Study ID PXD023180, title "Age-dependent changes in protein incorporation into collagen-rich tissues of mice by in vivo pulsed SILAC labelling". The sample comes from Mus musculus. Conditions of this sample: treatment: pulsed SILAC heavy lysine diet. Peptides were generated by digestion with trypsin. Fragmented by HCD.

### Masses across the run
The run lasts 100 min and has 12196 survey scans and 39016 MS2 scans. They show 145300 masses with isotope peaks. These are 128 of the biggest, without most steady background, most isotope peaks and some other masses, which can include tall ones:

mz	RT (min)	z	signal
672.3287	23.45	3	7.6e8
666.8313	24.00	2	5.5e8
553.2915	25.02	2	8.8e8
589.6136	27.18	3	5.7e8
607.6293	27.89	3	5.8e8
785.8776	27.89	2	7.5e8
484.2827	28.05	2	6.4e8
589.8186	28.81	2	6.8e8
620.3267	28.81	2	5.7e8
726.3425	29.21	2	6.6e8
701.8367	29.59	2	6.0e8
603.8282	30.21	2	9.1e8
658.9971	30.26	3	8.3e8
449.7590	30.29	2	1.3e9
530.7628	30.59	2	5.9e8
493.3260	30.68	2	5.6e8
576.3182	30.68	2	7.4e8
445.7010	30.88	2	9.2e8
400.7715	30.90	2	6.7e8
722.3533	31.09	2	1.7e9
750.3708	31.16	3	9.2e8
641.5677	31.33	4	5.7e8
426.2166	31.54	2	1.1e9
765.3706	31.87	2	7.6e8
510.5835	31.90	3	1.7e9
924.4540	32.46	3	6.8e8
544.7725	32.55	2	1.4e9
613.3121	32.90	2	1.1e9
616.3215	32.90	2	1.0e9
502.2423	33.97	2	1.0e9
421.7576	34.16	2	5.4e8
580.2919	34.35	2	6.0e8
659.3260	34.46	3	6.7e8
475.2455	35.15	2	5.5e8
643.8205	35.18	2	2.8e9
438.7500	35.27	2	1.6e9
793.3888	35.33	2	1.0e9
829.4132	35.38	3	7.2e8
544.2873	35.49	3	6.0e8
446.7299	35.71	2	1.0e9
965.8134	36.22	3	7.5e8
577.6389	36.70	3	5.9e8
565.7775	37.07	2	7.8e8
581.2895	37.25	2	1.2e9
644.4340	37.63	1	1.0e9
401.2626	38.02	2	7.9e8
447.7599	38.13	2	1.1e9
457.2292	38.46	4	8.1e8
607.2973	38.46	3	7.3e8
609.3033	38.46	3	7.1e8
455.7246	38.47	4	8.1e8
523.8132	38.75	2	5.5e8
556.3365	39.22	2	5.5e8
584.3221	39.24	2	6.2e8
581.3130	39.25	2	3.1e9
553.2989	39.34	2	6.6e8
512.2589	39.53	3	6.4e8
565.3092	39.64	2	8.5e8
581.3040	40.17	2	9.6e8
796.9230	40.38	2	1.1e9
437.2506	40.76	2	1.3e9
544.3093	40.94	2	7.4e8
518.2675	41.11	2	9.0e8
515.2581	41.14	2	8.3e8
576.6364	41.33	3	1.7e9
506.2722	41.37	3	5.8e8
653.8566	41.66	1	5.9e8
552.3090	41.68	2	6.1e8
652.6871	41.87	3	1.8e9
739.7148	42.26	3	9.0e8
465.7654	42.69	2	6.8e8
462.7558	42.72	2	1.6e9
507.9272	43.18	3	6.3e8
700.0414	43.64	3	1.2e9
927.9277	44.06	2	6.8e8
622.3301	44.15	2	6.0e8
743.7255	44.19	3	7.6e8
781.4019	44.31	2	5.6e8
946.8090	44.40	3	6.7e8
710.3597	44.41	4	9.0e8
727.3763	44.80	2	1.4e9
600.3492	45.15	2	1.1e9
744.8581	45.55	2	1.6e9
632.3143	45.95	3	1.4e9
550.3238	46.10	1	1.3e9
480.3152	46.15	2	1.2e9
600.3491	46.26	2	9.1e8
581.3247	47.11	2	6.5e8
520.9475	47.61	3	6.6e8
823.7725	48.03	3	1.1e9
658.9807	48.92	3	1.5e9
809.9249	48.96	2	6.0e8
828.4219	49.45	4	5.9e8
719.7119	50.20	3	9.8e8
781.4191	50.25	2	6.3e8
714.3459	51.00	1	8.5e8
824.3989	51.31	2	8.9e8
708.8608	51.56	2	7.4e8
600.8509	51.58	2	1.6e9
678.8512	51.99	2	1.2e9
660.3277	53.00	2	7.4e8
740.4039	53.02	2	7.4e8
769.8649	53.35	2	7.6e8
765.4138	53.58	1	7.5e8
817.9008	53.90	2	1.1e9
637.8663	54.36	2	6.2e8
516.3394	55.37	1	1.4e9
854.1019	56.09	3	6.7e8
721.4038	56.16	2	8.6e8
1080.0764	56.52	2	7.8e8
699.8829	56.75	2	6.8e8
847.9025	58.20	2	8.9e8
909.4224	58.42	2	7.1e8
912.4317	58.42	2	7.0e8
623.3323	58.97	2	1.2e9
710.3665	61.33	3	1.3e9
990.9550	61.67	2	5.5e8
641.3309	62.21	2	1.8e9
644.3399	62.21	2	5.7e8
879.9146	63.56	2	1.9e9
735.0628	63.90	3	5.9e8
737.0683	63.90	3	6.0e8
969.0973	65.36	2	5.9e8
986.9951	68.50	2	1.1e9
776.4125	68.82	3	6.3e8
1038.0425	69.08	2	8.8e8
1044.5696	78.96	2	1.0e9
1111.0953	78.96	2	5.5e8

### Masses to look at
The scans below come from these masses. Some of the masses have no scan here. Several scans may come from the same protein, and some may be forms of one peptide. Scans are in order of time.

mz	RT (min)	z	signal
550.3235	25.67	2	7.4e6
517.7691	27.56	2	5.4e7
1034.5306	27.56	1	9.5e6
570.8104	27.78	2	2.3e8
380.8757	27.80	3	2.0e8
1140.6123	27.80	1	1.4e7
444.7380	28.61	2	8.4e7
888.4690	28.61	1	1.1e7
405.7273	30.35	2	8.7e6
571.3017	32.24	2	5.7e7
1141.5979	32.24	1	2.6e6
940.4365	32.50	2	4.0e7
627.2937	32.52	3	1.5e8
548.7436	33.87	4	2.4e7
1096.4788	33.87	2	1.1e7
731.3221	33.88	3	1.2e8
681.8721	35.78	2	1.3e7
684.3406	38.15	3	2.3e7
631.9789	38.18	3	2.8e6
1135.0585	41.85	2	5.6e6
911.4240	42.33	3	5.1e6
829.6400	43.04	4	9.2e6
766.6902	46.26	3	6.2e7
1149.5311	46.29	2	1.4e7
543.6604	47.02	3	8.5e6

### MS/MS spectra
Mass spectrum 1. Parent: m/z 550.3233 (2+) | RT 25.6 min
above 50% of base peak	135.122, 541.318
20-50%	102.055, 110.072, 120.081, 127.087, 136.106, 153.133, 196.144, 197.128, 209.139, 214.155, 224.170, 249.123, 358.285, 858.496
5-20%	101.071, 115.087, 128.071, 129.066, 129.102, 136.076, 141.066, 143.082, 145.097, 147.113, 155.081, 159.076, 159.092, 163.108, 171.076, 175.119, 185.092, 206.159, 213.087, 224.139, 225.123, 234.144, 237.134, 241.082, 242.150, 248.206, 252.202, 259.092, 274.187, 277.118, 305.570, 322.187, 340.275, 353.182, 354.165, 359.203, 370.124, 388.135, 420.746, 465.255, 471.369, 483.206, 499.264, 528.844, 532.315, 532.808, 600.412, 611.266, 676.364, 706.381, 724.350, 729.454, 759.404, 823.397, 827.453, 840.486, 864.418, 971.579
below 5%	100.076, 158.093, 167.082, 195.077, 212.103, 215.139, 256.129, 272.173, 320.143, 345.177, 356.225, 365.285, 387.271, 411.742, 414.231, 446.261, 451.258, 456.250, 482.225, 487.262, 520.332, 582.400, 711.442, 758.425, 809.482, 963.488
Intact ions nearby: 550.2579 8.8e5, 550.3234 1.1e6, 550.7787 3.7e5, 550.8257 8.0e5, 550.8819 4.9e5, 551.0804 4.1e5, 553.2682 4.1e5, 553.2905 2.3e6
Leading candidate: QLEEEIK[+6.0201]AK[+6.0201] [high]
Assignments: 101.071 [a1]; 102.055 [E immonium]; 135.122 [y1-H2O]; 136.106 [y1-NH3]; 153.133 [y1]; 206.159 [y2-H2O]; 214.155 [a2]; 224.139 [b2-H2O]; 224.170 [y2]; 225.123 [b2-NH3]; 242.150 [b2]; 340.275 [y3-H2O]; 353.182 [b3-H2O]; 354.165 [b3-NH3]; 356.225 [y6-H2O++]; 358.285 [y3]; 370.124 [int. EEE-H2O]; 388.135 [int. EEE]; 420.746 [y7-H2O++]; 465.255 [b8-H2O++]; 471.369 [y4]; 482.225 [b4-H2O]; 483.206 [b4-NH3]; 541.318 [parent-H2O++]; 582.400 [y5-H2O]; 600.412 [y5]; 611.266 [b5-H2O]; 711.442 [y6-H2O]; 724.350 [b6-H2O]; 729.454 [y6]; 840.486 [y7-H2O]; 858.496 [y7]; 971.579 [y8]

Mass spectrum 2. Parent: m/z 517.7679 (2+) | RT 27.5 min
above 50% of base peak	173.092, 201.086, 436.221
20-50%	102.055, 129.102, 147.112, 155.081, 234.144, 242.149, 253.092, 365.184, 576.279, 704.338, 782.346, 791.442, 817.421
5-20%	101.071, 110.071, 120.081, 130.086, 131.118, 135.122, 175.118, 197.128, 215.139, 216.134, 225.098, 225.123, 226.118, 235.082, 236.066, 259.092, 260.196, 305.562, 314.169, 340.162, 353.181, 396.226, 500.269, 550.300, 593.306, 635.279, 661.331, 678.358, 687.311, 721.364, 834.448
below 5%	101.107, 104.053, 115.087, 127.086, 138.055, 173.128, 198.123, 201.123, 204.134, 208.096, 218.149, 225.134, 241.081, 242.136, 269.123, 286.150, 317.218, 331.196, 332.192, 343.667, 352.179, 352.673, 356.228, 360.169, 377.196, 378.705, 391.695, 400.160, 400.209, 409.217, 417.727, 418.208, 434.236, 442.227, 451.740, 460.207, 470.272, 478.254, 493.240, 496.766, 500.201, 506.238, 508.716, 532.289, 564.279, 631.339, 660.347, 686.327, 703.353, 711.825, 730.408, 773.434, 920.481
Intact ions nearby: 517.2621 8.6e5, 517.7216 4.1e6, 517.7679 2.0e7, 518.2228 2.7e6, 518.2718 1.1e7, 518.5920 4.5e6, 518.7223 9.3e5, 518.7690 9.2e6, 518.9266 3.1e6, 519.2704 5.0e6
Leading candidate: AELQR[+0.9840]AMSK [fairly high]
Assignments: 101.071 [Q immonium]; 101.107 [K immonium]; 102.055 [E immonium]; 104.053 [M immonium]; 129.102 [y1-H2O]; 130.086 [y1-NH3]; 147.112 [y1]; 173.092 [a2]; 201.086 [b2]; 216.134 [y2-H2O]; 234.144 [y2]; 242.149 [int. LQ]; 286.150 [int. QR[+0.9840]]; 314.169 [b3]; 352.179 [y6-H2O++]; 352.673 [y6-NH3++]; 360.169 [int. R[+0.9840]AM]; 365.184 [y3]; 409.217 [y7-NH3++]; 417.727 [y7++]; 418.208 [y4-H2O]; 436.221 [y4]; 442.227 [b4]; 470.272 [int. LQR[+0.9840]A]; 576.279 [y5-NH3]; 593.306 [y5]; 703.353 [y6-H2O]; 704.338 [y6-NH3]; 721.364 [y6]; 817.421 [y7-NH3]; 834.448 [y7]

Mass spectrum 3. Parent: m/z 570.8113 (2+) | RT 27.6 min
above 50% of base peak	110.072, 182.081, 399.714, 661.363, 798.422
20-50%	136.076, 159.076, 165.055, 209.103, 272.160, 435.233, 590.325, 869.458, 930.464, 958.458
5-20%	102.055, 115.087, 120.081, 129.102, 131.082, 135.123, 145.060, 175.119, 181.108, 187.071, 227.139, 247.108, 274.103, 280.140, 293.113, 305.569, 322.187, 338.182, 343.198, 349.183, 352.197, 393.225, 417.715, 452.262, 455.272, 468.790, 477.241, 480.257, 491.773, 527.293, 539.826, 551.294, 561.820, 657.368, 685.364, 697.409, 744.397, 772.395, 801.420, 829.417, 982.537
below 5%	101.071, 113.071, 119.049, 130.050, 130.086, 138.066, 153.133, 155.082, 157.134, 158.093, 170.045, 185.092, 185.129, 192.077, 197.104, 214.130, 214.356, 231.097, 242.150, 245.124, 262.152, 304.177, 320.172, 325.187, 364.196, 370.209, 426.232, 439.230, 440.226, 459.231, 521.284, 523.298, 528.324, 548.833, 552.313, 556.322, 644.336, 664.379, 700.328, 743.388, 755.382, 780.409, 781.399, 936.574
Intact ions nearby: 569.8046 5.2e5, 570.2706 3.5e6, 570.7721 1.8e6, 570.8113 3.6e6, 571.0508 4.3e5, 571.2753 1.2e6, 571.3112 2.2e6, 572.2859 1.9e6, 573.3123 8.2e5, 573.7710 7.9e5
Leading candidate: SALAHALQSSR [high]
Assignments: 101.071 [Q immonium]; 110.072 [H immonium]; 131.082 [a2]; 157.134 [int. AL-CO]; 158.093 [y1-NH3]; 159.076 [b2]; 175.119 [y1]; 181.108 [int. AH-CO]; 185.129 [int. AL]; 209.103 [int. AH]; 242.150 [int. LQ]; 245.124 [y2-NH3]; 262.152 [y2]; 272.160 [b3]; 280.140 [int. AHA]; 322.187 [int. LAH]; 325.187 [b4-H2O]; 343.198 [b4]; 349.183 [y3]; 393.225 [int. ALAH]; 399.714 [y7++]; 426.232 [y8-H2O++]; 435.233 [y8++]; 452.262 [a5]; 459.231 [y4-H2O]; 477.241 [y4]; 480.257 [b5]; 491.773 [y9++]; 523.298 [a6]; 527.293 [y10++]; 551.294 [b6]; 590.325 [y5]; 644.336 [y6-NH3]; 661.363 [y6]; 664.379 [b7]; 780.409 [y7-H2O]; 781.399 [y7-NH3]; 798.422 [y7]; 869.458 [y8]; 982.537 [y9]

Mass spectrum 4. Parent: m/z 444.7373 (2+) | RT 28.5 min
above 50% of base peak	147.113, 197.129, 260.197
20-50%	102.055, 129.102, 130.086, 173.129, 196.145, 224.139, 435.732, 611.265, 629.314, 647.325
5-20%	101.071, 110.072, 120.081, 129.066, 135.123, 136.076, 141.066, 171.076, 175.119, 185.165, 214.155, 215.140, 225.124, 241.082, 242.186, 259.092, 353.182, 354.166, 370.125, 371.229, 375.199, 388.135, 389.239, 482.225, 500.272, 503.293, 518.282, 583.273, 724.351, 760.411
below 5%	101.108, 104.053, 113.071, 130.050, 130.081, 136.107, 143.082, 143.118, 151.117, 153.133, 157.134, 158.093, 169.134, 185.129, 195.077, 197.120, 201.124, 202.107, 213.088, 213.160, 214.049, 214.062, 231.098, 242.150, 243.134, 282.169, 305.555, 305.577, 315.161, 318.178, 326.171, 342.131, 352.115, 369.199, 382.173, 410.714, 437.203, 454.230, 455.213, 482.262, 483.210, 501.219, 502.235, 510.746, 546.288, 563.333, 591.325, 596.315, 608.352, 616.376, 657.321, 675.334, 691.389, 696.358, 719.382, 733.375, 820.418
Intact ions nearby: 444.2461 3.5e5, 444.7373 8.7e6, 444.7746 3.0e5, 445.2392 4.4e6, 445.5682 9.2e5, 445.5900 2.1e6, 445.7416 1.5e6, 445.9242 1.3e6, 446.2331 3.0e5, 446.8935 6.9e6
Compared with scan 1, the neutral mass is about 211.17 Da lighter. The peaks in common include that scan's b2. Moved by the same mass: that scan's y3 to 147.113 (y1 here), y4 to 260.197 (y2 here), y5 to 389.239 (y3 here), y6 to 518.282 (y4 here), y7 to 647.325 (y5 here).
Leading candidate: QLEEEIK [high]
Assignments: 101.071 [a1]; 101.108 [K immonium]; 102.055 [E immonium]; 129.102 [y1-H2O]; 130.086 [y1-NH3]; 147.113 [y1]; 214.155 [a2]; 215.140 [int. LE-CO]; 224.139 [b2-H2O]; 225.124 [b2-NH3]; 231.098 [int. EE-CO]; 241.082 [int. EE-H2O]; 242.150 [b2]; 242.186 [y2-H2O]; 243.134 [int. LE]; 259.092 [int. EE]; 260.197 [y2]; 315.161 [y5-H2O++]; 353.182 [b3-H2O]; 354.166 [b3-NH3]; 370.125 [int. EEE-H2O]; 371.229 [y3-H2O]; 388.135 [int. EEE]; 389.239 [y3]; 435.732 [parent-H2O++]; 482.225 [b4-H2O]; 483.210 [b4-NH3]; 500.272 [y4-H2O]; 501.219 [int. LEEE]; 518.282 [y4]; 611.265 [b5-H2O]; 629.314 [y5-H2O]; 647.325 [y5]; 724.351 [b6-H2O]; 760.411 [y6]

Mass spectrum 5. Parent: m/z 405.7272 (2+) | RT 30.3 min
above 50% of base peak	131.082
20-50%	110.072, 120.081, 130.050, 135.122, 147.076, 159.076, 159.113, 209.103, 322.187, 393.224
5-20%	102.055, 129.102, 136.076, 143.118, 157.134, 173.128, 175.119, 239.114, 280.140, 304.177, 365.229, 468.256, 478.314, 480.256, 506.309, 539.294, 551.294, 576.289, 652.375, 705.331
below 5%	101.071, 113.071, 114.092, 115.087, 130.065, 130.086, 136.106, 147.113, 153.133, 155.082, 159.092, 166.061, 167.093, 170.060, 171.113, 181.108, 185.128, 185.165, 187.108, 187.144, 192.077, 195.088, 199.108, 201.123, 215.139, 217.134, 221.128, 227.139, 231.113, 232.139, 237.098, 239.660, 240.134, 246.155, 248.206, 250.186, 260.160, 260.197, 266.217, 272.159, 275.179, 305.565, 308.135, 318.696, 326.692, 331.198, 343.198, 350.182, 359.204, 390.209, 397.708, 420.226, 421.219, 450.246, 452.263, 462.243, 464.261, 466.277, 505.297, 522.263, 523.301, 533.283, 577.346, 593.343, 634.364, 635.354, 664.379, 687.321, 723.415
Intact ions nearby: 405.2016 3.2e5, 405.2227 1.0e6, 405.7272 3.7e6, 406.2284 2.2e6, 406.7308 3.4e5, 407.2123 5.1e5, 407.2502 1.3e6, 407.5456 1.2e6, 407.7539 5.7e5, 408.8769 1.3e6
Relative to scan 3, this peptide measures about 330.17 Da lighter. The peaks in common include scan 3's b2, b3, b4, b5, b6 and b7. Shifted by that mass: scan 3's y4 to 147.076 (y1 here), y5 to 260.160 (y2 here), y6 to 331.198 (y3 here), y7 to 468.256 (y4 here), y8 to 539.294 (y5 here).
Leading candidate: SALAHALQ [high]
Assignments: 101.071 [Q immonium]; 110.072 [H immonium]; 130.050 [y1-NH3]; 131.082 [a2]; 147.076 [y1]; 159.076 [b2]; 260.160 [y2]; 272.159 [b3]; 280.140 [int. AHA]; 322.187 [int. LAH]; 326.692 [y6++]; 331.198 [y3]; 343.198 [b4]; 393.224 [int. ALAH]; 450.246 [y4-H2O]; 452.263 [a5]; 462.243 [b5-H2O]; 468.256 [y4]; 480.256 [b5]; 522.263 [y5-NH3]; 523.301 [a6]; 533.283 [b6-H2O]; 539.294 [y5]; 551.294 [b6]; 635.354 [y6-NH3]; 652.375 [y6]; 664.379 [b7]; 723.415 [y7]

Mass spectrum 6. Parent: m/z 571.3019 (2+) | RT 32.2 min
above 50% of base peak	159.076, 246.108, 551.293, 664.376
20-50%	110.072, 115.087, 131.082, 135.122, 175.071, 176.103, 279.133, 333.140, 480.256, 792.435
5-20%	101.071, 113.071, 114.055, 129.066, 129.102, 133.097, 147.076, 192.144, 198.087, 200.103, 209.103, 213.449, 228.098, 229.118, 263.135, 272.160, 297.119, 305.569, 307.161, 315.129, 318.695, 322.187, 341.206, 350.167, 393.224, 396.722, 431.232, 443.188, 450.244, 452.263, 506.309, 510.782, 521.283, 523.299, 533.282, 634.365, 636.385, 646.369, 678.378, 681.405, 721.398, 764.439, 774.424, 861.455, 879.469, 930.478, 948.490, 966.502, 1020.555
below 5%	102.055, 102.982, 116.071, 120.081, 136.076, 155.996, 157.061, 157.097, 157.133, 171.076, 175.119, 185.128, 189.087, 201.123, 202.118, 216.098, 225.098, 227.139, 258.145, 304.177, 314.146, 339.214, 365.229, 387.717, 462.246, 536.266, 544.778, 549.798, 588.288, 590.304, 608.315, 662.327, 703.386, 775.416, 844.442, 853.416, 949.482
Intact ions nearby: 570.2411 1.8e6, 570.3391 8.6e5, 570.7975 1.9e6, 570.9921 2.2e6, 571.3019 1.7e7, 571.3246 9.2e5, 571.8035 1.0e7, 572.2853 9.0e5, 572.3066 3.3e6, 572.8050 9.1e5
Relative to scan 3, the neutral mass is about 0.98 Da heavier. Recurring here: scan 3's b2, b3, b5, b6 and b7. Moved by the same mass: that scan's y1 to 176.103, y2 to 263.135, y3 to 350.167.
Leading candidate: SALAHALQSSR[+0.9840] [fairly high]
Assignments: 101.071 [Q immonium]; 110.072 [H immonium]; 131.082 [a2]; 147.076 [int. SS-CO]; 157.061 [int. SS-H2O]; 157.133 [int. AL-CO]; 159.076 [b2]; 175.071 [int. SS]; 176.103 [y1]; 185.128 [int. AL]; 198.087 [int. QS-H2O]; 209.103 [int. AH]; 216.098 [int. QS]; 246.108 [y2-NH3]; 263.135 [y2]; 272.160 [b3]; 322.187 [int. LAH]; 333.140 [y3-NH3]; 350.167 [y3]; 387.717 [b8-H2O++]; 393.224 [int. ALAH]; 396.722 [b8++]; 431.232 [b9-H2O++]; 450.244 [int. HALQ]; 452.263 [a5]; 462.246 [b5-H2O]; 480.256 [b5]; 523.299 [a6]; 533.282 [b6-H2O]; 551.293 [b6]; 636.385 [a7]; 646.369 [b7-H2O]; 664.376 [b7]; 764.439 [a8]; 774.424 [b8-H2O]; 775.416 [b8-NH3]; 792.435 [b8]; 853.416 [y8-NH3]; 861.455 [b9-H2O]; 879.469 [b9]; 948.490 [b10-H2O]; 949.482 [b10-NH3]; 966.502 [b10]

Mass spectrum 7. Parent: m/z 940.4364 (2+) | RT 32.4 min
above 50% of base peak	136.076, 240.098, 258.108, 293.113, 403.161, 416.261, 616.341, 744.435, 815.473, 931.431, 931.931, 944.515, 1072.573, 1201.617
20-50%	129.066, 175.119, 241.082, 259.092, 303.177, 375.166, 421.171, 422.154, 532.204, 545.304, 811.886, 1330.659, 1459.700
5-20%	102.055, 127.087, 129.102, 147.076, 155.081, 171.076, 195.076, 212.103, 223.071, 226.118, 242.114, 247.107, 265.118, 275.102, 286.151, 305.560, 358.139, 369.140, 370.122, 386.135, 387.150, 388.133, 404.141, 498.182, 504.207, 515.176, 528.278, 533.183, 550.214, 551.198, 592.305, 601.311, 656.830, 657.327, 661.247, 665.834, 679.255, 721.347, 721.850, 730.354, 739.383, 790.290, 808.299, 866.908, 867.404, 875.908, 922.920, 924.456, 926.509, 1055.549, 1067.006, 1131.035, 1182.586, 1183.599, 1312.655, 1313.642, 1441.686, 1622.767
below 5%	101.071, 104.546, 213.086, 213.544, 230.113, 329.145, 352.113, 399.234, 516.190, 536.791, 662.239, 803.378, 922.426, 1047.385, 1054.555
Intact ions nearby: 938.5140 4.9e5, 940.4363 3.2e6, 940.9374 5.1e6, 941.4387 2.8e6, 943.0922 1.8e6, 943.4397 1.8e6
Leading candidate: EQYEEEQEAKAELQR [high]
Assignments: 101.071 [Q immonium]; 102.055 [a1]; 136.076 [Y immonium]; 175.119 [y1]; 230.113 [a2]; 240.098 [b2-H2O]; 241.082 [b2-NH3]; 258.108 [b2]; 259.092 [int. EE]; 265.118 [int. YE-CO]; 275.102 [int. YE-H2O]; 286.151 [y2-NH3]; 293.113 [int. YE]; 303.177 [y2]; 329.145 [int. QEA]; 369.140 [int. EEQ-H2O]; 370.122 [int. EEE-H2O]; 387.150 [int. EEQ]; 388.133 [int. EEE]; 399.234 [y3-NH3]; 403.161 [b3-H2O]; 404.141 [b3-NH3]; 416.261 [y3]; 421.171 [b3]; 422.154 [int. YEE]; 516.190 [int. EEEQ]; 528.278 [y4-NH3]; 532.204 [b4-H2O]; 533.183 [b4-NH3]; 536.791 [y9++]; 545.304 [y4]; 550.214 [b4]; 551.198 [int. YEEE]; 592.305 [y10-H2O++]; 601.311 [y10++]; 616.341 [y5]; 656.830 [y11-H2O++]; 661.247 [b5-H2O]; 665.834 [y11++]; 679.255 [b5]; 721.347 [y12-H2O++]; 721.850 [y12-H2O++ M+1]; 730.354 [y12++]; 744.435 [y6]; 790.290 [b6-H2O]; 803.378 [y13-NH3++]; 808.299 [b6]; 811.886 [y13++]; 815.473 [y7]; 866.908 [y14-H2O++]; 867.404 [y14-NH3++]; 875.908 [y14++]; 926.509 [y8-H2O]; 931.431 [parent-H2O++]; 931.931 [parent-NH3++]; 944.515 [y8]; 1047.385 [b8-H2O]; 1054.555 [y9-H2O]; 1055.549 [y9-NH3]; 1072.573 [y9]; 1183.599 [y10-H2O]; 1201.617 [y10]; 1312.655 [y11-H2O]; 1313.642 [y11-NH3]; 1330.659 [y11]; 1441.686 [y12-H2O]; 1459.700 [y12]; 1622.767 [y13]

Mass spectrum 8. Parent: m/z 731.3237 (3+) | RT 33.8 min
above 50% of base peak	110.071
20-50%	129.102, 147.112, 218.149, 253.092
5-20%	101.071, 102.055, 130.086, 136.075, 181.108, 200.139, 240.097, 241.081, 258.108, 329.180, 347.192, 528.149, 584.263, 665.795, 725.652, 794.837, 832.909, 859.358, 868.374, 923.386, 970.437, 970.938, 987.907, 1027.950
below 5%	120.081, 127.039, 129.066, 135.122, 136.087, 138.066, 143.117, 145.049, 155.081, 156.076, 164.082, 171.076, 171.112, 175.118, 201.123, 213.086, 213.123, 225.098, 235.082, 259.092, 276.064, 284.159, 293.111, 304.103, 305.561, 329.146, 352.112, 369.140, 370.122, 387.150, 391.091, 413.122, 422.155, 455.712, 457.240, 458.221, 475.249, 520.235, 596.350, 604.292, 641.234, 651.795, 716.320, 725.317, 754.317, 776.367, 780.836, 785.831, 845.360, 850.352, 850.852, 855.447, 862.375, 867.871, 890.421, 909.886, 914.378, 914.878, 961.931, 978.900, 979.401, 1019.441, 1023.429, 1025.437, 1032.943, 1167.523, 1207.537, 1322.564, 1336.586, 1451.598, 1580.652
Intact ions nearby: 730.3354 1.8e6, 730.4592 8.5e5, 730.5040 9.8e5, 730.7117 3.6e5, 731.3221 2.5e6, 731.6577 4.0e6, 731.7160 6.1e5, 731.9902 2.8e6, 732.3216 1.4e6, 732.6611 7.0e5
Leading candidate: HDC[+57.0215]DLLREQYEEEQEAK [high]
Assignments: 101.071 [Q immonium]; 102.055 [E immonium]; 110.071 [H immonium]; 129.102 [y1-H2O]; 130.086 [y1-NH3]; 136.075 [Y immonium]; 147.112 [y1]; 200.139 [y2-H2O]; 201.123 [y2-NH3]; 218.149 [y2]; 225.098 [a2]; 235.082 [b2-H2O]; 240.097 [int. EQ-H2O]; 241.081 [int. EE-H2O]; 253.092 [b2]; 258.108 [int. EQ]; 259.092 [int. EE]; 276.064 [int. DC[+57.0215]]; 293.111 [int. YE]; 329.146 [int. QEA]; 329.180 [y3-H2O]; 347.192 [y3]; 369.140 [int. EEQ-H2O]; 387.150 [int. EEQ]; 391.091 [int. DC[+57.0215]D]; 413.122 [b3]; 422.155 [int. YEE]; 455.712 [b7++]; 457.240 [y4-H2O]; 458.221 [y4-NH3]; 475.249 [y4]; 520.235 [b8++]; 528.149 [b4]; 584.263 [b9++]; 604.292 [y5]; 641.234 [b5]; 665.795 [b10++]; 725.317 [parent-H2O+++]; 725.652 [parent-NH3+++]; 754.317 [b6]; 776.367 [y12++]; 785.831 [b12-H2O++]; 794.837 [b12++]; 832.909 [y13++]; 850.352 [b13-H2O++]; 850.852 [b13-NH3++]; 859.358 [b13++]; 862.375 [y7]; 890.421 [y14++]; 914.378 [b14-H2O++]; 914.878 [b14-NH3++]; 923.386 [b14++]; 961.931 [y15-NH3++]; 970.437 [y15++]; 970.938 [y15++ M+1]; 978.900 [b15-H2O++]; 979.401 [b15-NH3++]; 987.907 [b15++]; 1019.441 [y16-NH3++]; 1023.429 [b16++]; 1025.437 [y8]; 1027.950 [y16++]; 1167.523 [b9]

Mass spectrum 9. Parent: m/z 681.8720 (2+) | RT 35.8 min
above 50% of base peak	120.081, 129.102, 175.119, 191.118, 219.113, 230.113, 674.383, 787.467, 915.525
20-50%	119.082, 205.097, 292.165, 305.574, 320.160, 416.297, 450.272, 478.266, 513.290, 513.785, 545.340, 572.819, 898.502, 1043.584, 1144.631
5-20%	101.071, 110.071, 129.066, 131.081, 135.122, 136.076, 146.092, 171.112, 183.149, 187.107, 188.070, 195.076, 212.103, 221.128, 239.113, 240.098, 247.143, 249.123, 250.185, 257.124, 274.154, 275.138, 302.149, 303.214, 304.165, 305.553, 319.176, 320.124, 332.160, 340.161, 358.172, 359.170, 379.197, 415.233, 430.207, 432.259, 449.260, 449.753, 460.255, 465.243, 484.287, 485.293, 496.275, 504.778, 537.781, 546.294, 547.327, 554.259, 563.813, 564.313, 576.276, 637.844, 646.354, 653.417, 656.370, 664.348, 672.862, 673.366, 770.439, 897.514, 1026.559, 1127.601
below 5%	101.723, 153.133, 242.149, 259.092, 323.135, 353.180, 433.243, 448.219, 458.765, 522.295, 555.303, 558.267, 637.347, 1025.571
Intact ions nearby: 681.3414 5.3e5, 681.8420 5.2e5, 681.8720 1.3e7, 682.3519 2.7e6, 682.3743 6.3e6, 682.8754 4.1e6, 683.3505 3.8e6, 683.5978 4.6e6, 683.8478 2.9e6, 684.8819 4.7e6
Leading candidate: AFTQQIEELKR [high]
Assignments: 101.071 [Q immonium]; 120.081 [F immonium]; 175.119 [y1]; 191.118 [a2]; 212.103 [int. TQ-H2O]; 219.113 [b2]; 221.128 [int. FT-CO]; 230.113 [int. TQ]; 242.149 [int. QI]; 249.123 [int. FT]; 257.124 [int. QQ]; 259.092 [int. EE]; 292.165 [a3]; 302.149 [b3-H2O]; 303.214 [y2]; 320.160 [b3]; 340.161 [int. TQQ-H2O]; 358.172 [int. TQQ]; 416.297 [y3]; 430.207 [b4-H2O]; 448.219 [b4]; 449.260 [y7-H2O++]; 449.753 [y7-NH3++]; 513.290 [y8-H2O++]; 513.785 [y8-NH3++]; 522.295 [y8++]; 545.340 [y4]; 558.267 [b5-H2O]; 563.813 [y9-H2O++]; 564.313 [y9-H2O++ M+1]; 572.819 [y9++]; 576.276 [b5]; 637.347 [y10-H2O++]; 637.844 [y10-NH3++]; 646.354 [y10++]; 656.370 [y5-H2O]; 672.862 [parent-H2O++]; 673.366 [parent-H2O++ M+1]; 674.383 [y5]; 770.439 [y6-NH3]; 787.467 [y6]; 897.514 [y7-H2O]; 898.502 [y7-NH3]; 915.525 [y7]; 1025.571 [y8-H2O]; 1026.559 [y8-NH3]; 1043.584 [y8]; 1127.601 [y9-NH3]; 1144.631 [y9]

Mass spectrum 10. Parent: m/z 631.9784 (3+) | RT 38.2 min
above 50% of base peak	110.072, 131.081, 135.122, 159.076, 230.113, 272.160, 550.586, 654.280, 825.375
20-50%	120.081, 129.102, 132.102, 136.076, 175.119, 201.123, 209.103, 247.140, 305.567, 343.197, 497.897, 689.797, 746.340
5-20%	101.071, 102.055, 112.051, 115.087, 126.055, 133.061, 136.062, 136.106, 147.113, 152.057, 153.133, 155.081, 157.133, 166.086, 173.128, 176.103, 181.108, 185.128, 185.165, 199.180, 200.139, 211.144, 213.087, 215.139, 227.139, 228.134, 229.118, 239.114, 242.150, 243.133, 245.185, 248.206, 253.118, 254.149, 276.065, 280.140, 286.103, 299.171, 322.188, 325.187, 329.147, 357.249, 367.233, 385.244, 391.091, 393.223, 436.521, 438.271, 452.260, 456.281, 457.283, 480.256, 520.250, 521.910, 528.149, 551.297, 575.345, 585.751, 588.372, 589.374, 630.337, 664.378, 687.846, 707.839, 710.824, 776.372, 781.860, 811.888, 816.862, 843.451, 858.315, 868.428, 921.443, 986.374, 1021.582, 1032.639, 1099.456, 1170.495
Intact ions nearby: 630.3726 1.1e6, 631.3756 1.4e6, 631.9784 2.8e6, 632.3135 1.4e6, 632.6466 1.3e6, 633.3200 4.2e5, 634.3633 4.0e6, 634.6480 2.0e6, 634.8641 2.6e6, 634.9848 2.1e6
Relative to scan 3, the neutral mass is about 753.31 Da heavier. Shared peaks include scan 3's b2, b3, b4, b5, b6 and b7. Shifted by that mass, divided by the ion's charge: that scan's y7++ to 776.372 (y13++ here), y8++ to 811.888 (y14++ here), y9++ to 868.428 (y15++ here).
Leading candidate: SALAHALQSSRHDC[+57.0215]DLL [high]
Assignments: 101.071 [Q immonium]; 110.072 [H immonium]; 131.081 [a2]; 132.102 [y1]; 159.076 [b2]; 245.185 [y2]; 254.149 [b3-H2O]; 272.160 [b3]; 280.140 [int. AHA]; 322.188 [int. LAH]; 325.187 [b4-H2O]; 343.197 [b4]; 391.091 [int. DC[+57.0215]D]; 393.223 [int. ALAH]; 452.260 [a5]; 480.256 [b5]; 528.149 [int. HDC[+57.0215]D]; 551.297 [b6]; 630.337 [b12++]; 664.378 [b7]; 687.846 [b13++]; 707.839 [y12++]; 776.372 [y13++]; 811.888 [y14++]; 816.862 [b15-NH3++]; 825.375 [b15++]; 868.428 [y15++]

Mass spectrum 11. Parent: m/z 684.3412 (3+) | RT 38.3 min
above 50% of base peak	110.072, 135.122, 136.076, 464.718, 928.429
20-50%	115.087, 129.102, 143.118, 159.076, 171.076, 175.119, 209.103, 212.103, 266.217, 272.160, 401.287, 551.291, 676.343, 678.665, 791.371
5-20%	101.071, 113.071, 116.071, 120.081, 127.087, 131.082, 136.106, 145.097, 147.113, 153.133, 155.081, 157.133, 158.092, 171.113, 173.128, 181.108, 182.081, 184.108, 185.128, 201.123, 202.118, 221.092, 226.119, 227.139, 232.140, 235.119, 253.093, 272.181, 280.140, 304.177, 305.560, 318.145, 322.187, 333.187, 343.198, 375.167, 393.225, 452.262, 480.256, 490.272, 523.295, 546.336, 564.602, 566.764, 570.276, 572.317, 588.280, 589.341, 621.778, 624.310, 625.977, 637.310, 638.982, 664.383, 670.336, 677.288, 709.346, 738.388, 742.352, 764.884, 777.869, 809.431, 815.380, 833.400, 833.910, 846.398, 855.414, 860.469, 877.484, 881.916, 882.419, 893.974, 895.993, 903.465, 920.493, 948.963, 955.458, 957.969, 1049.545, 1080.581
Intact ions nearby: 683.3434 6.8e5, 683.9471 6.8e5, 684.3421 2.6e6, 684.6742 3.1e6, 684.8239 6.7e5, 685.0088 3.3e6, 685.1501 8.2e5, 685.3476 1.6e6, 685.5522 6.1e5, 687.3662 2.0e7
Against scan 6, this peptide measures about 909.41 Da heavier. Recurring here: scan 6's b2, b3, b5, b6 and b7.
Leading candidate: SALAHALQSSR[+0.9840]HDC[+57.0215]DLLR [fairly high]
Assignments: 101.071 [Q immonium]; 110.072 [H immonium]; 131.082 [a2]; 158.092 [y1-NH3]; 159.076 [b2]; 175.119 [y1]; 272.160 [b3]; 280.140 [int. AHA]; 322.187 [int. LAH]; 343.198 [b4]; 393.225 [int. ALAH]; 401.287 [y3]; 452.262 [a5]; 464.718 [y7++]; 480.256 [b5]; 523.295 [a6]; 551.291 [b6]; 621.778 [y10-NH3++]; 664.383 [b7]; 676.343 [y5]; 678.665 [parent-NH3+++]; 742.352 [y12-NH3++]; 777.869 [y13-NH3++]; 791.371 [y6]; 846.398 [y14-NH3++]; 881.916 [y15-NH3++]; 882.419 [y15-NH3++ M+1]; 928.429 [y7]

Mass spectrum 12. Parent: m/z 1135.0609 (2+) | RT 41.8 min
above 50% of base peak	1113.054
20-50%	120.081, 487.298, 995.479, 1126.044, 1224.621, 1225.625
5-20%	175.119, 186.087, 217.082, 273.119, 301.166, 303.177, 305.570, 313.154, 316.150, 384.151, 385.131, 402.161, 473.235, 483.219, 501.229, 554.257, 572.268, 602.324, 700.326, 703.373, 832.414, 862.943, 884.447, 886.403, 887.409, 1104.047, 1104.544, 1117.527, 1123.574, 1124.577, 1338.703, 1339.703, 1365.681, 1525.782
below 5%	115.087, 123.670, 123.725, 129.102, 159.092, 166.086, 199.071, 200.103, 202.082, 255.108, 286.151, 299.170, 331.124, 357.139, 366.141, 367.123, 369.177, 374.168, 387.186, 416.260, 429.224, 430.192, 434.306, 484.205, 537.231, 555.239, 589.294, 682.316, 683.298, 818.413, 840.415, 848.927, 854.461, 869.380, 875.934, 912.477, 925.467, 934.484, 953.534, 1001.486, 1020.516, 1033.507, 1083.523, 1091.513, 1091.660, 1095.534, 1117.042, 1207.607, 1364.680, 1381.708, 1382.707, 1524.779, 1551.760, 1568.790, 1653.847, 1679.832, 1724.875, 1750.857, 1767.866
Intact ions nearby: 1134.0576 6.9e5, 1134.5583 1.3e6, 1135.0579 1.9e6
Leading candidate: ANSEVAQWRTKYETDAIQR with an M+3 precursor [fairly high]
Assignments: 159.092 [W immonium]; 175.119 [y1]; 186.087 [b2]; 255.108 [b3-H2O]; 273.119 [b3]; 286.151 [y2-NH3]; 299.170 [int. VAQ]; 303.177 [y2]; 316.150 [int. SEV]; 331.124 [int. NSE]; 374.168 [a4]; 384.151 [b4-H2O]; 385.131 [b4-NH3]; 387.186 [int. SEVA]; 402.161 [b4]; 416.260 [y3]; 430.192 [int. NSEV]; 473.235 [a5]; 483.219 [b5-H2O]; 484.205 [b5-NH3]; 487.298 [y4]; 501.229 [b5]; 554.257 [b6-H2O]; 555.239 [b6-NH3]; 572.268 [b6]; 602.324 [y5]; 682.316 [b7-H2O]; 683.298 [b7-NH3]; 700.326 [b7]; 703.373 [y6]; 832.414 [y7]; 869.380 [b8-NH3]; 886.403 [b8]; 887.409 [b8 M+1]; 995.479 [y8]; 1123.574 [y9]; 1124.577 [y9 M+1]; 1224.621 [y10]; 1225.625 [y10 M+1]

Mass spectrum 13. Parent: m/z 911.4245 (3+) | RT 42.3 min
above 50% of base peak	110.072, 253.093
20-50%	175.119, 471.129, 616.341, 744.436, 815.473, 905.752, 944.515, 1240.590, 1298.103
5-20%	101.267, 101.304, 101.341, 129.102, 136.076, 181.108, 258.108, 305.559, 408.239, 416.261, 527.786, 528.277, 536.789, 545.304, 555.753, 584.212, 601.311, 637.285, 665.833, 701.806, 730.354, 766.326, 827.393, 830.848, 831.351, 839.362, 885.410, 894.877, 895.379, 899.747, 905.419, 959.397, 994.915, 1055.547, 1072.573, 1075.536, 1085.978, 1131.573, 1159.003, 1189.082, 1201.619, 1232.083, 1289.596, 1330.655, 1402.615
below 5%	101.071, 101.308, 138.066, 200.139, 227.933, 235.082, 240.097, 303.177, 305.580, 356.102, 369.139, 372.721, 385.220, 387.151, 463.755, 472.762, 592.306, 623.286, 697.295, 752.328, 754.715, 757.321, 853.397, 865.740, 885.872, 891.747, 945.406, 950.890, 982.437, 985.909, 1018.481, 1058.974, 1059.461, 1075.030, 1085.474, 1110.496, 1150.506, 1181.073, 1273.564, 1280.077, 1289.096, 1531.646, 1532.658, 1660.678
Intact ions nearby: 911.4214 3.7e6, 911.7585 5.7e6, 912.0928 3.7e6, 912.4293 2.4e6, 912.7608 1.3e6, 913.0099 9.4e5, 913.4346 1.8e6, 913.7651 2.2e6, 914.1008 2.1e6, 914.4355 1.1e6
Relative to scan 8, this peptide measures about 540.30 Da heavier. The peaks in common include scan 8's b2. Shifted by that mass, divided by the ion's charge: scan 8's y15++ to 1240.590 (y20++ here), y16++ to 1298.103 (y21++ here).
Leading candidate: HDCDLLREQYEEEQEAKAELQR [high]
Assignments: 101.071 [Q immonium]; 110.072 [H immonium]; 136.076 [Y immonium]; 175.119 [y1]; 200.139 [int. AK]; 235.082 [b2-H2O]; 240.097 [int. EQ-H2O]; 253.093 [b2]; 258.108 [int. EQ]; 303.177 [y2]; 356.102 [b3]; 369.139 [int. EEQ-H2O]; 372.721 [y6++]; 387.151 [int. EEQ]; 408.239 [y7++]; 416.261 [y3]; 463.755 [y8-H2O++]; 471.129 [b4]; 472.762 [y8++]; 527.786 [y9-H2O++]; 528.277 [y4-NH3]; 536.789 [y9++]; 545.304 [y4]; 555.753 [b9++]; 584.212 [b5]; 592.306 [y10-H2O++]; 601.311 [y10++]; 616.341 [y5]; 637.285 [b10++]; 665.833 [y11++]; 697.295 [b6]; 701.806 [b11++]; 730.354 [y12++]; 744.436 [y6]; 757.321 [b12-H2O++]; 766.326 [b12++]; 815.473 [y7]; 827.393 [y20+++]; 830.848 [b13++]; 831.351 [b13++ M+1]; 853.397 [b7]; 865.740 [y21+++]; 885.872 [b14-H2O++]; 894.877 [b14++]; 895.379 [b14++ M+1]; 905.419 [parent-H2O+++]; 905.752 [parent-NH3+++]; 944.515 [y8]; 950.890 [b15-NH3++]; 959.397 [b15++]; 982.437 [b8]; 985.909 [b16-H2O++]; 994.915 [b16++]; 1018.481 [y16++]; 1055.547 [y9-NH3]; 1058.974 [b17++]; 1072.573 [y9]; 1075.030 [y17++]; 1075.536 [y17++ M+1]; 1085.474 [b18-H2O++]; 1085.978 [b18-NH3++]; 1110.496 [b9]; 1131.573 [y18++]; 1159.003 [b19++]; 1189.082 [y19++]; 1201.619 [y10]; 1232.083 [y20-NH3++]; 1240.590 [y20++]; 1273.564 [b10]; 1289.096 [y21-H2O++]; 1289.596 [y21-NH3++]; 1298.103 [y21++]; 1330.655 [y11]; 1402.615 [b11]; 1531.646 [b12]; 1660.678 [b13]

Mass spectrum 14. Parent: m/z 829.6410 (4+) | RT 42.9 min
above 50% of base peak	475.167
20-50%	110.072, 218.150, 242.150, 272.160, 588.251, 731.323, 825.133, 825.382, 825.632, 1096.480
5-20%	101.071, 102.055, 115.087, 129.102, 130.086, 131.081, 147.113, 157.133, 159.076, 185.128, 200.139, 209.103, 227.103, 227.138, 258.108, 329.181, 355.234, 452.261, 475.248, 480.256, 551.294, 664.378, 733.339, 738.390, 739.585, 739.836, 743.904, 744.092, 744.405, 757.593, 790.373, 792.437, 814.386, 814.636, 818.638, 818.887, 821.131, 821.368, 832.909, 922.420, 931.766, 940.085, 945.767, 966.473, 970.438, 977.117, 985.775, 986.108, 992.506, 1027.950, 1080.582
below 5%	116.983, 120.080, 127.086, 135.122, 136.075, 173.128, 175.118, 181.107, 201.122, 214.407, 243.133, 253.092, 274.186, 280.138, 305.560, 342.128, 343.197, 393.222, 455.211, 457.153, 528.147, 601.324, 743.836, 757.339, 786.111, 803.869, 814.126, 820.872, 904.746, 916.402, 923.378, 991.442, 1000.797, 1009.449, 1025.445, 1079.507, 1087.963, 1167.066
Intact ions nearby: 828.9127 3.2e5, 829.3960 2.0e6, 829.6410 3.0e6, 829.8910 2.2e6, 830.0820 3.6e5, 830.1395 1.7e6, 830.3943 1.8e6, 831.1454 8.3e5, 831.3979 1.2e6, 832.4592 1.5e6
Leading candidate: SALAHALQSSRHDC[+57.0215]DLLREQYEEEQEAK with an M+2 precursor [high]
Assignments: 101.071 [Q immonium]; 102.055 [E immonium]; 110.072 [H immonium]; 129.102 [y1-H2O]; 130.086 [y1-NH3]; 131.081 [a2]; 136.075 [Y immonium]; 147.113 [y1]; 159.076 [b2]; 200.139 [y2-H2O]; 201.122 [y2-NH3]; 218.150 [y2]; 272.160 [b3]; 280.138 [int. AHA]; 329.181 [y3-H2O]; 343.197 [b4]; 393.222 [int. ALAH]; 452.261 [a5]; 475.248 [y4]; 480.256 [b5]; 528.147 [int. HDC[+57.0215]D]; 551.294 [b6]; 664.378 [b7]; 731.323 [y17+++]; 733.339 [y6]; 792.437 [b8]; 825.382 [b15++]; 832.909 [y13++]; 970.438 [y15++]; 1025.445 [y8]; 1027.950 [y16++]; 1087.963 [y17-NH3++]; 1096.480 [y17++]

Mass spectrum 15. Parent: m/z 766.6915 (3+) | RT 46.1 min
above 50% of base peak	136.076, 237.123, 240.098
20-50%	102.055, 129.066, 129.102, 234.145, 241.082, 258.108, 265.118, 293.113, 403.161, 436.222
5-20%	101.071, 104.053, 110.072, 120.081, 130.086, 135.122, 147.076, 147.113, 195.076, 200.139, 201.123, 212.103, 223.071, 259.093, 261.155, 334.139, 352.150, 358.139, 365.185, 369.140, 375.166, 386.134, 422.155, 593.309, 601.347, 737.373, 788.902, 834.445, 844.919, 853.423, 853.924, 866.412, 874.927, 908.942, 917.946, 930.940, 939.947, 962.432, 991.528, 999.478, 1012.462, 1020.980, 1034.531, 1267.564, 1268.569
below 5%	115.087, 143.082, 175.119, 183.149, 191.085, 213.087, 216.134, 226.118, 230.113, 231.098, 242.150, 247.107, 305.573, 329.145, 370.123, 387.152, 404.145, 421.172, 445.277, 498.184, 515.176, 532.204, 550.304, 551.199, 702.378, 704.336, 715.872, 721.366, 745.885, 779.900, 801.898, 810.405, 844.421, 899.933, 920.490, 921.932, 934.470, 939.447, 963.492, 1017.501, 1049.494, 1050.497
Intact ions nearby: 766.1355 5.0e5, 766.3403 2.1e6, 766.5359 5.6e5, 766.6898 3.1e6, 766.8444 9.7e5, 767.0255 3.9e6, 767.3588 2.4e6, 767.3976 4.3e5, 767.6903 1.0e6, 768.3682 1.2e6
Against scan 2, the neutral mass is about 1263.53 Da heavier. The peaks in common include scan 2's y1, y2, y3, y4, y5, y6 and y7.
Leading candidate: EQYEEEQEAKAELQR[+0.9840]AMSK [fairly high]
Assignments: 101.071 [Q immonium]; 102.055 [a1]; 104.053 [M immonium]; 129.102 [y1-H2O]; 130.086 [y1-NH3]; 136.076 [Y immonium]; 147.113 [y1]; 200.139 [int. AK]; 216.134 [y2-H2O]; 230.113 [a2]; 231.098 [int. EE-CO]; 234.145 [y2]; 240.098 [b2-H2O]; 241.082 [b2-NH3]; 242.150 [int. LQ]; 258.108 [b2]; 259.093 [int. EE]; 265.118 [int. YE-CO]; 293.113 [int. YE]; 329.145 [int. QEA]; 365.185 [y3]; 369.140 [int. EEQ-H2O]; 387.152 [int. EEQ]; 403.161 [b3-H2O]; 404.145 [b3-NH3]; 421.172 [b3]; 422.155 [int. YEE]; 436.222 [y4]; 532.204 [b4-H2O]; 551.199 [int. YEEE]; 593.309 [y5]; 704.336 [y6-NH3]; 721.366 [y6]; 737.373 [y13-NH3++]; 745.885 [y13++]; 801.898 [y14-NH3++]; 810.405 [y14++]; 834.445 [y7]; 866.412 [y15-NH3++]; 874.927 [y15++]; 930.940 [y16-NH3++]; 939.447 [y16++]; 939.947 [y16++ M+1]; 963.492 [y8]; 1012.462 [y17-NH3++]; 1017.501 [y9-NH3]; 1020.980 [y17++]; 1034.531 [y9]

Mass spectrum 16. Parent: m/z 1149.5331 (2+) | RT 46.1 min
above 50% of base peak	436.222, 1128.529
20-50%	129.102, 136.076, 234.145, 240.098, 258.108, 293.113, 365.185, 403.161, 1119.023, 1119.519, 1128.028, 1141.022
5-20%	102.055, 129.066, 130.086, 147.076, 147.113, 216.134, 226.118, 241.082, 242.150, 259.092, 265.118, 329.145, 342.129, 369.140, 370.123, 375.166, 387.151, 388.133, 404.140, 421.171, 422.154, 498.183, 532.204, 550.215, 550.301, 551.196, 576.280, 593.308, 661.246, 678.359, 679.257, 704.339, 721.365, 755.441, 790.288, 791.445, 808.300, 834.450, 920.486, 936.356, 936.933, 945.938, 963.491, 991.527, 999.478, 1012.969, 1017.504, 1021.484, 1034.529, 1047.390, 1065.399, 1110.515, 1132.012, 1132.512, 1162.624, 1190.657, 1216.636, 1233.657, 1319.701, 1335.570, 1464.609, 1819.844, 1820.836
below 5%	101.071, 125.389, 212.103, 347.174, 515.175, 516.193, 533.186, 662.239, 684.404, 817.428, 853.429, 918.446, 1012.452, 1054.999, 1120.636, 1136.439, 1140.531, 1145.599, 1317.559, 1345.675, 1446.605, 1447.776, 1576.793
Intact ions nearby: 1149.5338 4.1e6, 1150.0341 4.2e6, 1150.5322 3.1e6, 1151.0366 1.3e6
Same neutral mass as scan 15, in a different charge state and at about the same time. Recurring here: scan 15's y2, y3, y4, y5, y6, y7, y8 and y9.
Leading candidate: EQYEEEQEAKAELQR[+0.9840]AMSK [fairly high]
Assignments: 101.071 [Q immonium]; 102.055 [a1]; 129.102 [y1-H2O]; 130.086 [y1-NH3]; 136.076 [Y immonium]; 147.113 [y1]; 216.134 [y2-H2O]; 234.145 [y2]; 240.098 [b2-H2O]; 241.082 [b2-NH3]; 242.150 [int. LQ]; 258.108 [b2]; 259.092 [int. EE]; 265.118 [int. YE-CO]; 293.113 [int. YE]; 329.145 [int. QEA]; 347.174 [y3-H2O]; 365.185 [y3]; 369.140 [int. EEQ-H2O]; 370.123 [int. EEE-H2O]; 387.151 [int. EEQ]; 388.133 [int. EEE]; 403.161 [b3-H2O]; 421.171 [b3]; 422.154 [int. YEE]; 436.222 [y4]; 516.193 [int. EEEQ]; 532.204 [b4-H2O]; 533.186 [b4-NH3]; 550.215 [b4]; 551.196 [int. YEEE]; 576.280 [y5-NH3]; 593.308 [y5]; 661.246 [b5-H2O]; 679.257 [b5]; 704.339 [y6-NH3]; 721.365 [y6]; 790.288 [b6-H2O]; 808.300 [b6]; 817.428 [y7-NH3]; 834.450 [y7]; 936.356 [b7]; 963.491 [y8]; 1017.504 [y9-NH3]; 1034.529 [y9]; 1047.390 [b8-H2O]; 1065.399 [b8]; 1136.439 [b9]; 1140.531 [parent-H2O++]; 1141.022 [parent-NH3++]; 1145.599 [y10-NH3]; 1162.624 [y10]; 1216.636 [y11-NH3]; 1233.657 [y11]; 1317.559 [b11-H2O]; 1335.570 [b11]; 1345.675 [y12-NH3]; 1446.605 [b12-H2O]; 1464.609 [b12]

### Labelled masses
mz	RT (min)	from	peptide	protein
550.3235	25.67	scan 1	QLEEEIK[+6.0201]AK[+6.0201]	Myh1
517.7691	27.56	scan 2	AELQR[+0.9840]AMSK	Myh1 (or a close relative)
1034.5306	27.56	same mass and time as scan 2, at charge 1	AELQR[+0.9840]AMSK	Myh1 (or a close relative)
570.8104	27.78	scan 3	SALAHALQSSR	Myh1
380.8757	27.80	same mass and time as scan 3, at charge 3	SALAHALQSSR	Myh1
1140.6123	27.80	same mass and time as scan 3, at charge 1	SALAHALQSSR	Myh1
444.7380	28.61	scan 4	QLEEEIK	Myh1 (or a close relative)
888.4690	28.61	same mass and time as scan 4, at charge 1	QLEEEIK	Myh1 (or a close relative)
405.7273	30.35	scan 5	SALAHALQ	Myh1
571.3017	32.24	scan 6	SALAHALQSSR[+0.9840]	Myh1
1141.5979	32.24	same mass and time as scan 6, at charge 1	SALAHALQSSR[+0.9840]	Myh1
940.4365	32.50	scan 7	EQYEEEQEAKAELQR	Myh1 (or a close relative)
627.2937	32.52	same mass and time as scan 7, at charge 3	EQYEEEQEAKAELQR	Myh1 (or a close relative)
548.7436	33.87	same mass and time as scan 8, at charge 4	HDC[+57.0215]DLLREQYEEEQEAK	Myh1 (or a close relative)
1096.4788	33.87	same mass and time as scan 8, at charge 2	HDC[+57.0215]DLLREQYEEEQEAK	Myh1 (or a close relative)
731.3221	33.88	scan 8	HDC[+57.0215]DLLREQYEEEQEAK	Myh1 (or a close relative)
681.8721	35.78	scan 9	AFTQQIEELKR	Myh1 (or a close relative)
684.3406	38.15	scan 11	SALAHALQSSR[+0.9840]HDC[+57.0215]DLLR	Myh1
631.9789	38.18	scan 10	SALAHALQSSRHDC[+57.0215]DLL	Myh1
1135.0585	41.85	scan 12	ANSEVAQWRTKYETDAIQR with an M+3 precursor	Myh1 (or a close relative)
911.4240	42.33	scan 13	HDCDLLREQYEEEQEAKAELQR	Myh1 (or a close relative)
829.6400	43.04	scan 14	SALAHALQSSRHDC[+57.0215]DLLREQYEEEQEAK with an M+2 precursor	Myh1
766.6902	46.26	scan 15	EQYEEEQEAKAELQR[+0.9840]AMSK	Myh1 (or a close relative)
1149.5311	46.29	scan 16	EQYEEEQEAKAELQR[+0.9840]AMSK	Myh1 (or a close relative)
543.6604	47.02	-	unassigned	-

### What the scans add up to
- Scans 1, 2, 3, 4, 5, 6, 7, 8, 9, 10, 11, 12, 13, 14, 15 and 16: 14 peptides of Myosin-1 (Myh1, Q5SX40). These scans cover residues 1314-1389 of its 1942 residues. 8 of the peptides could also come from a close relative.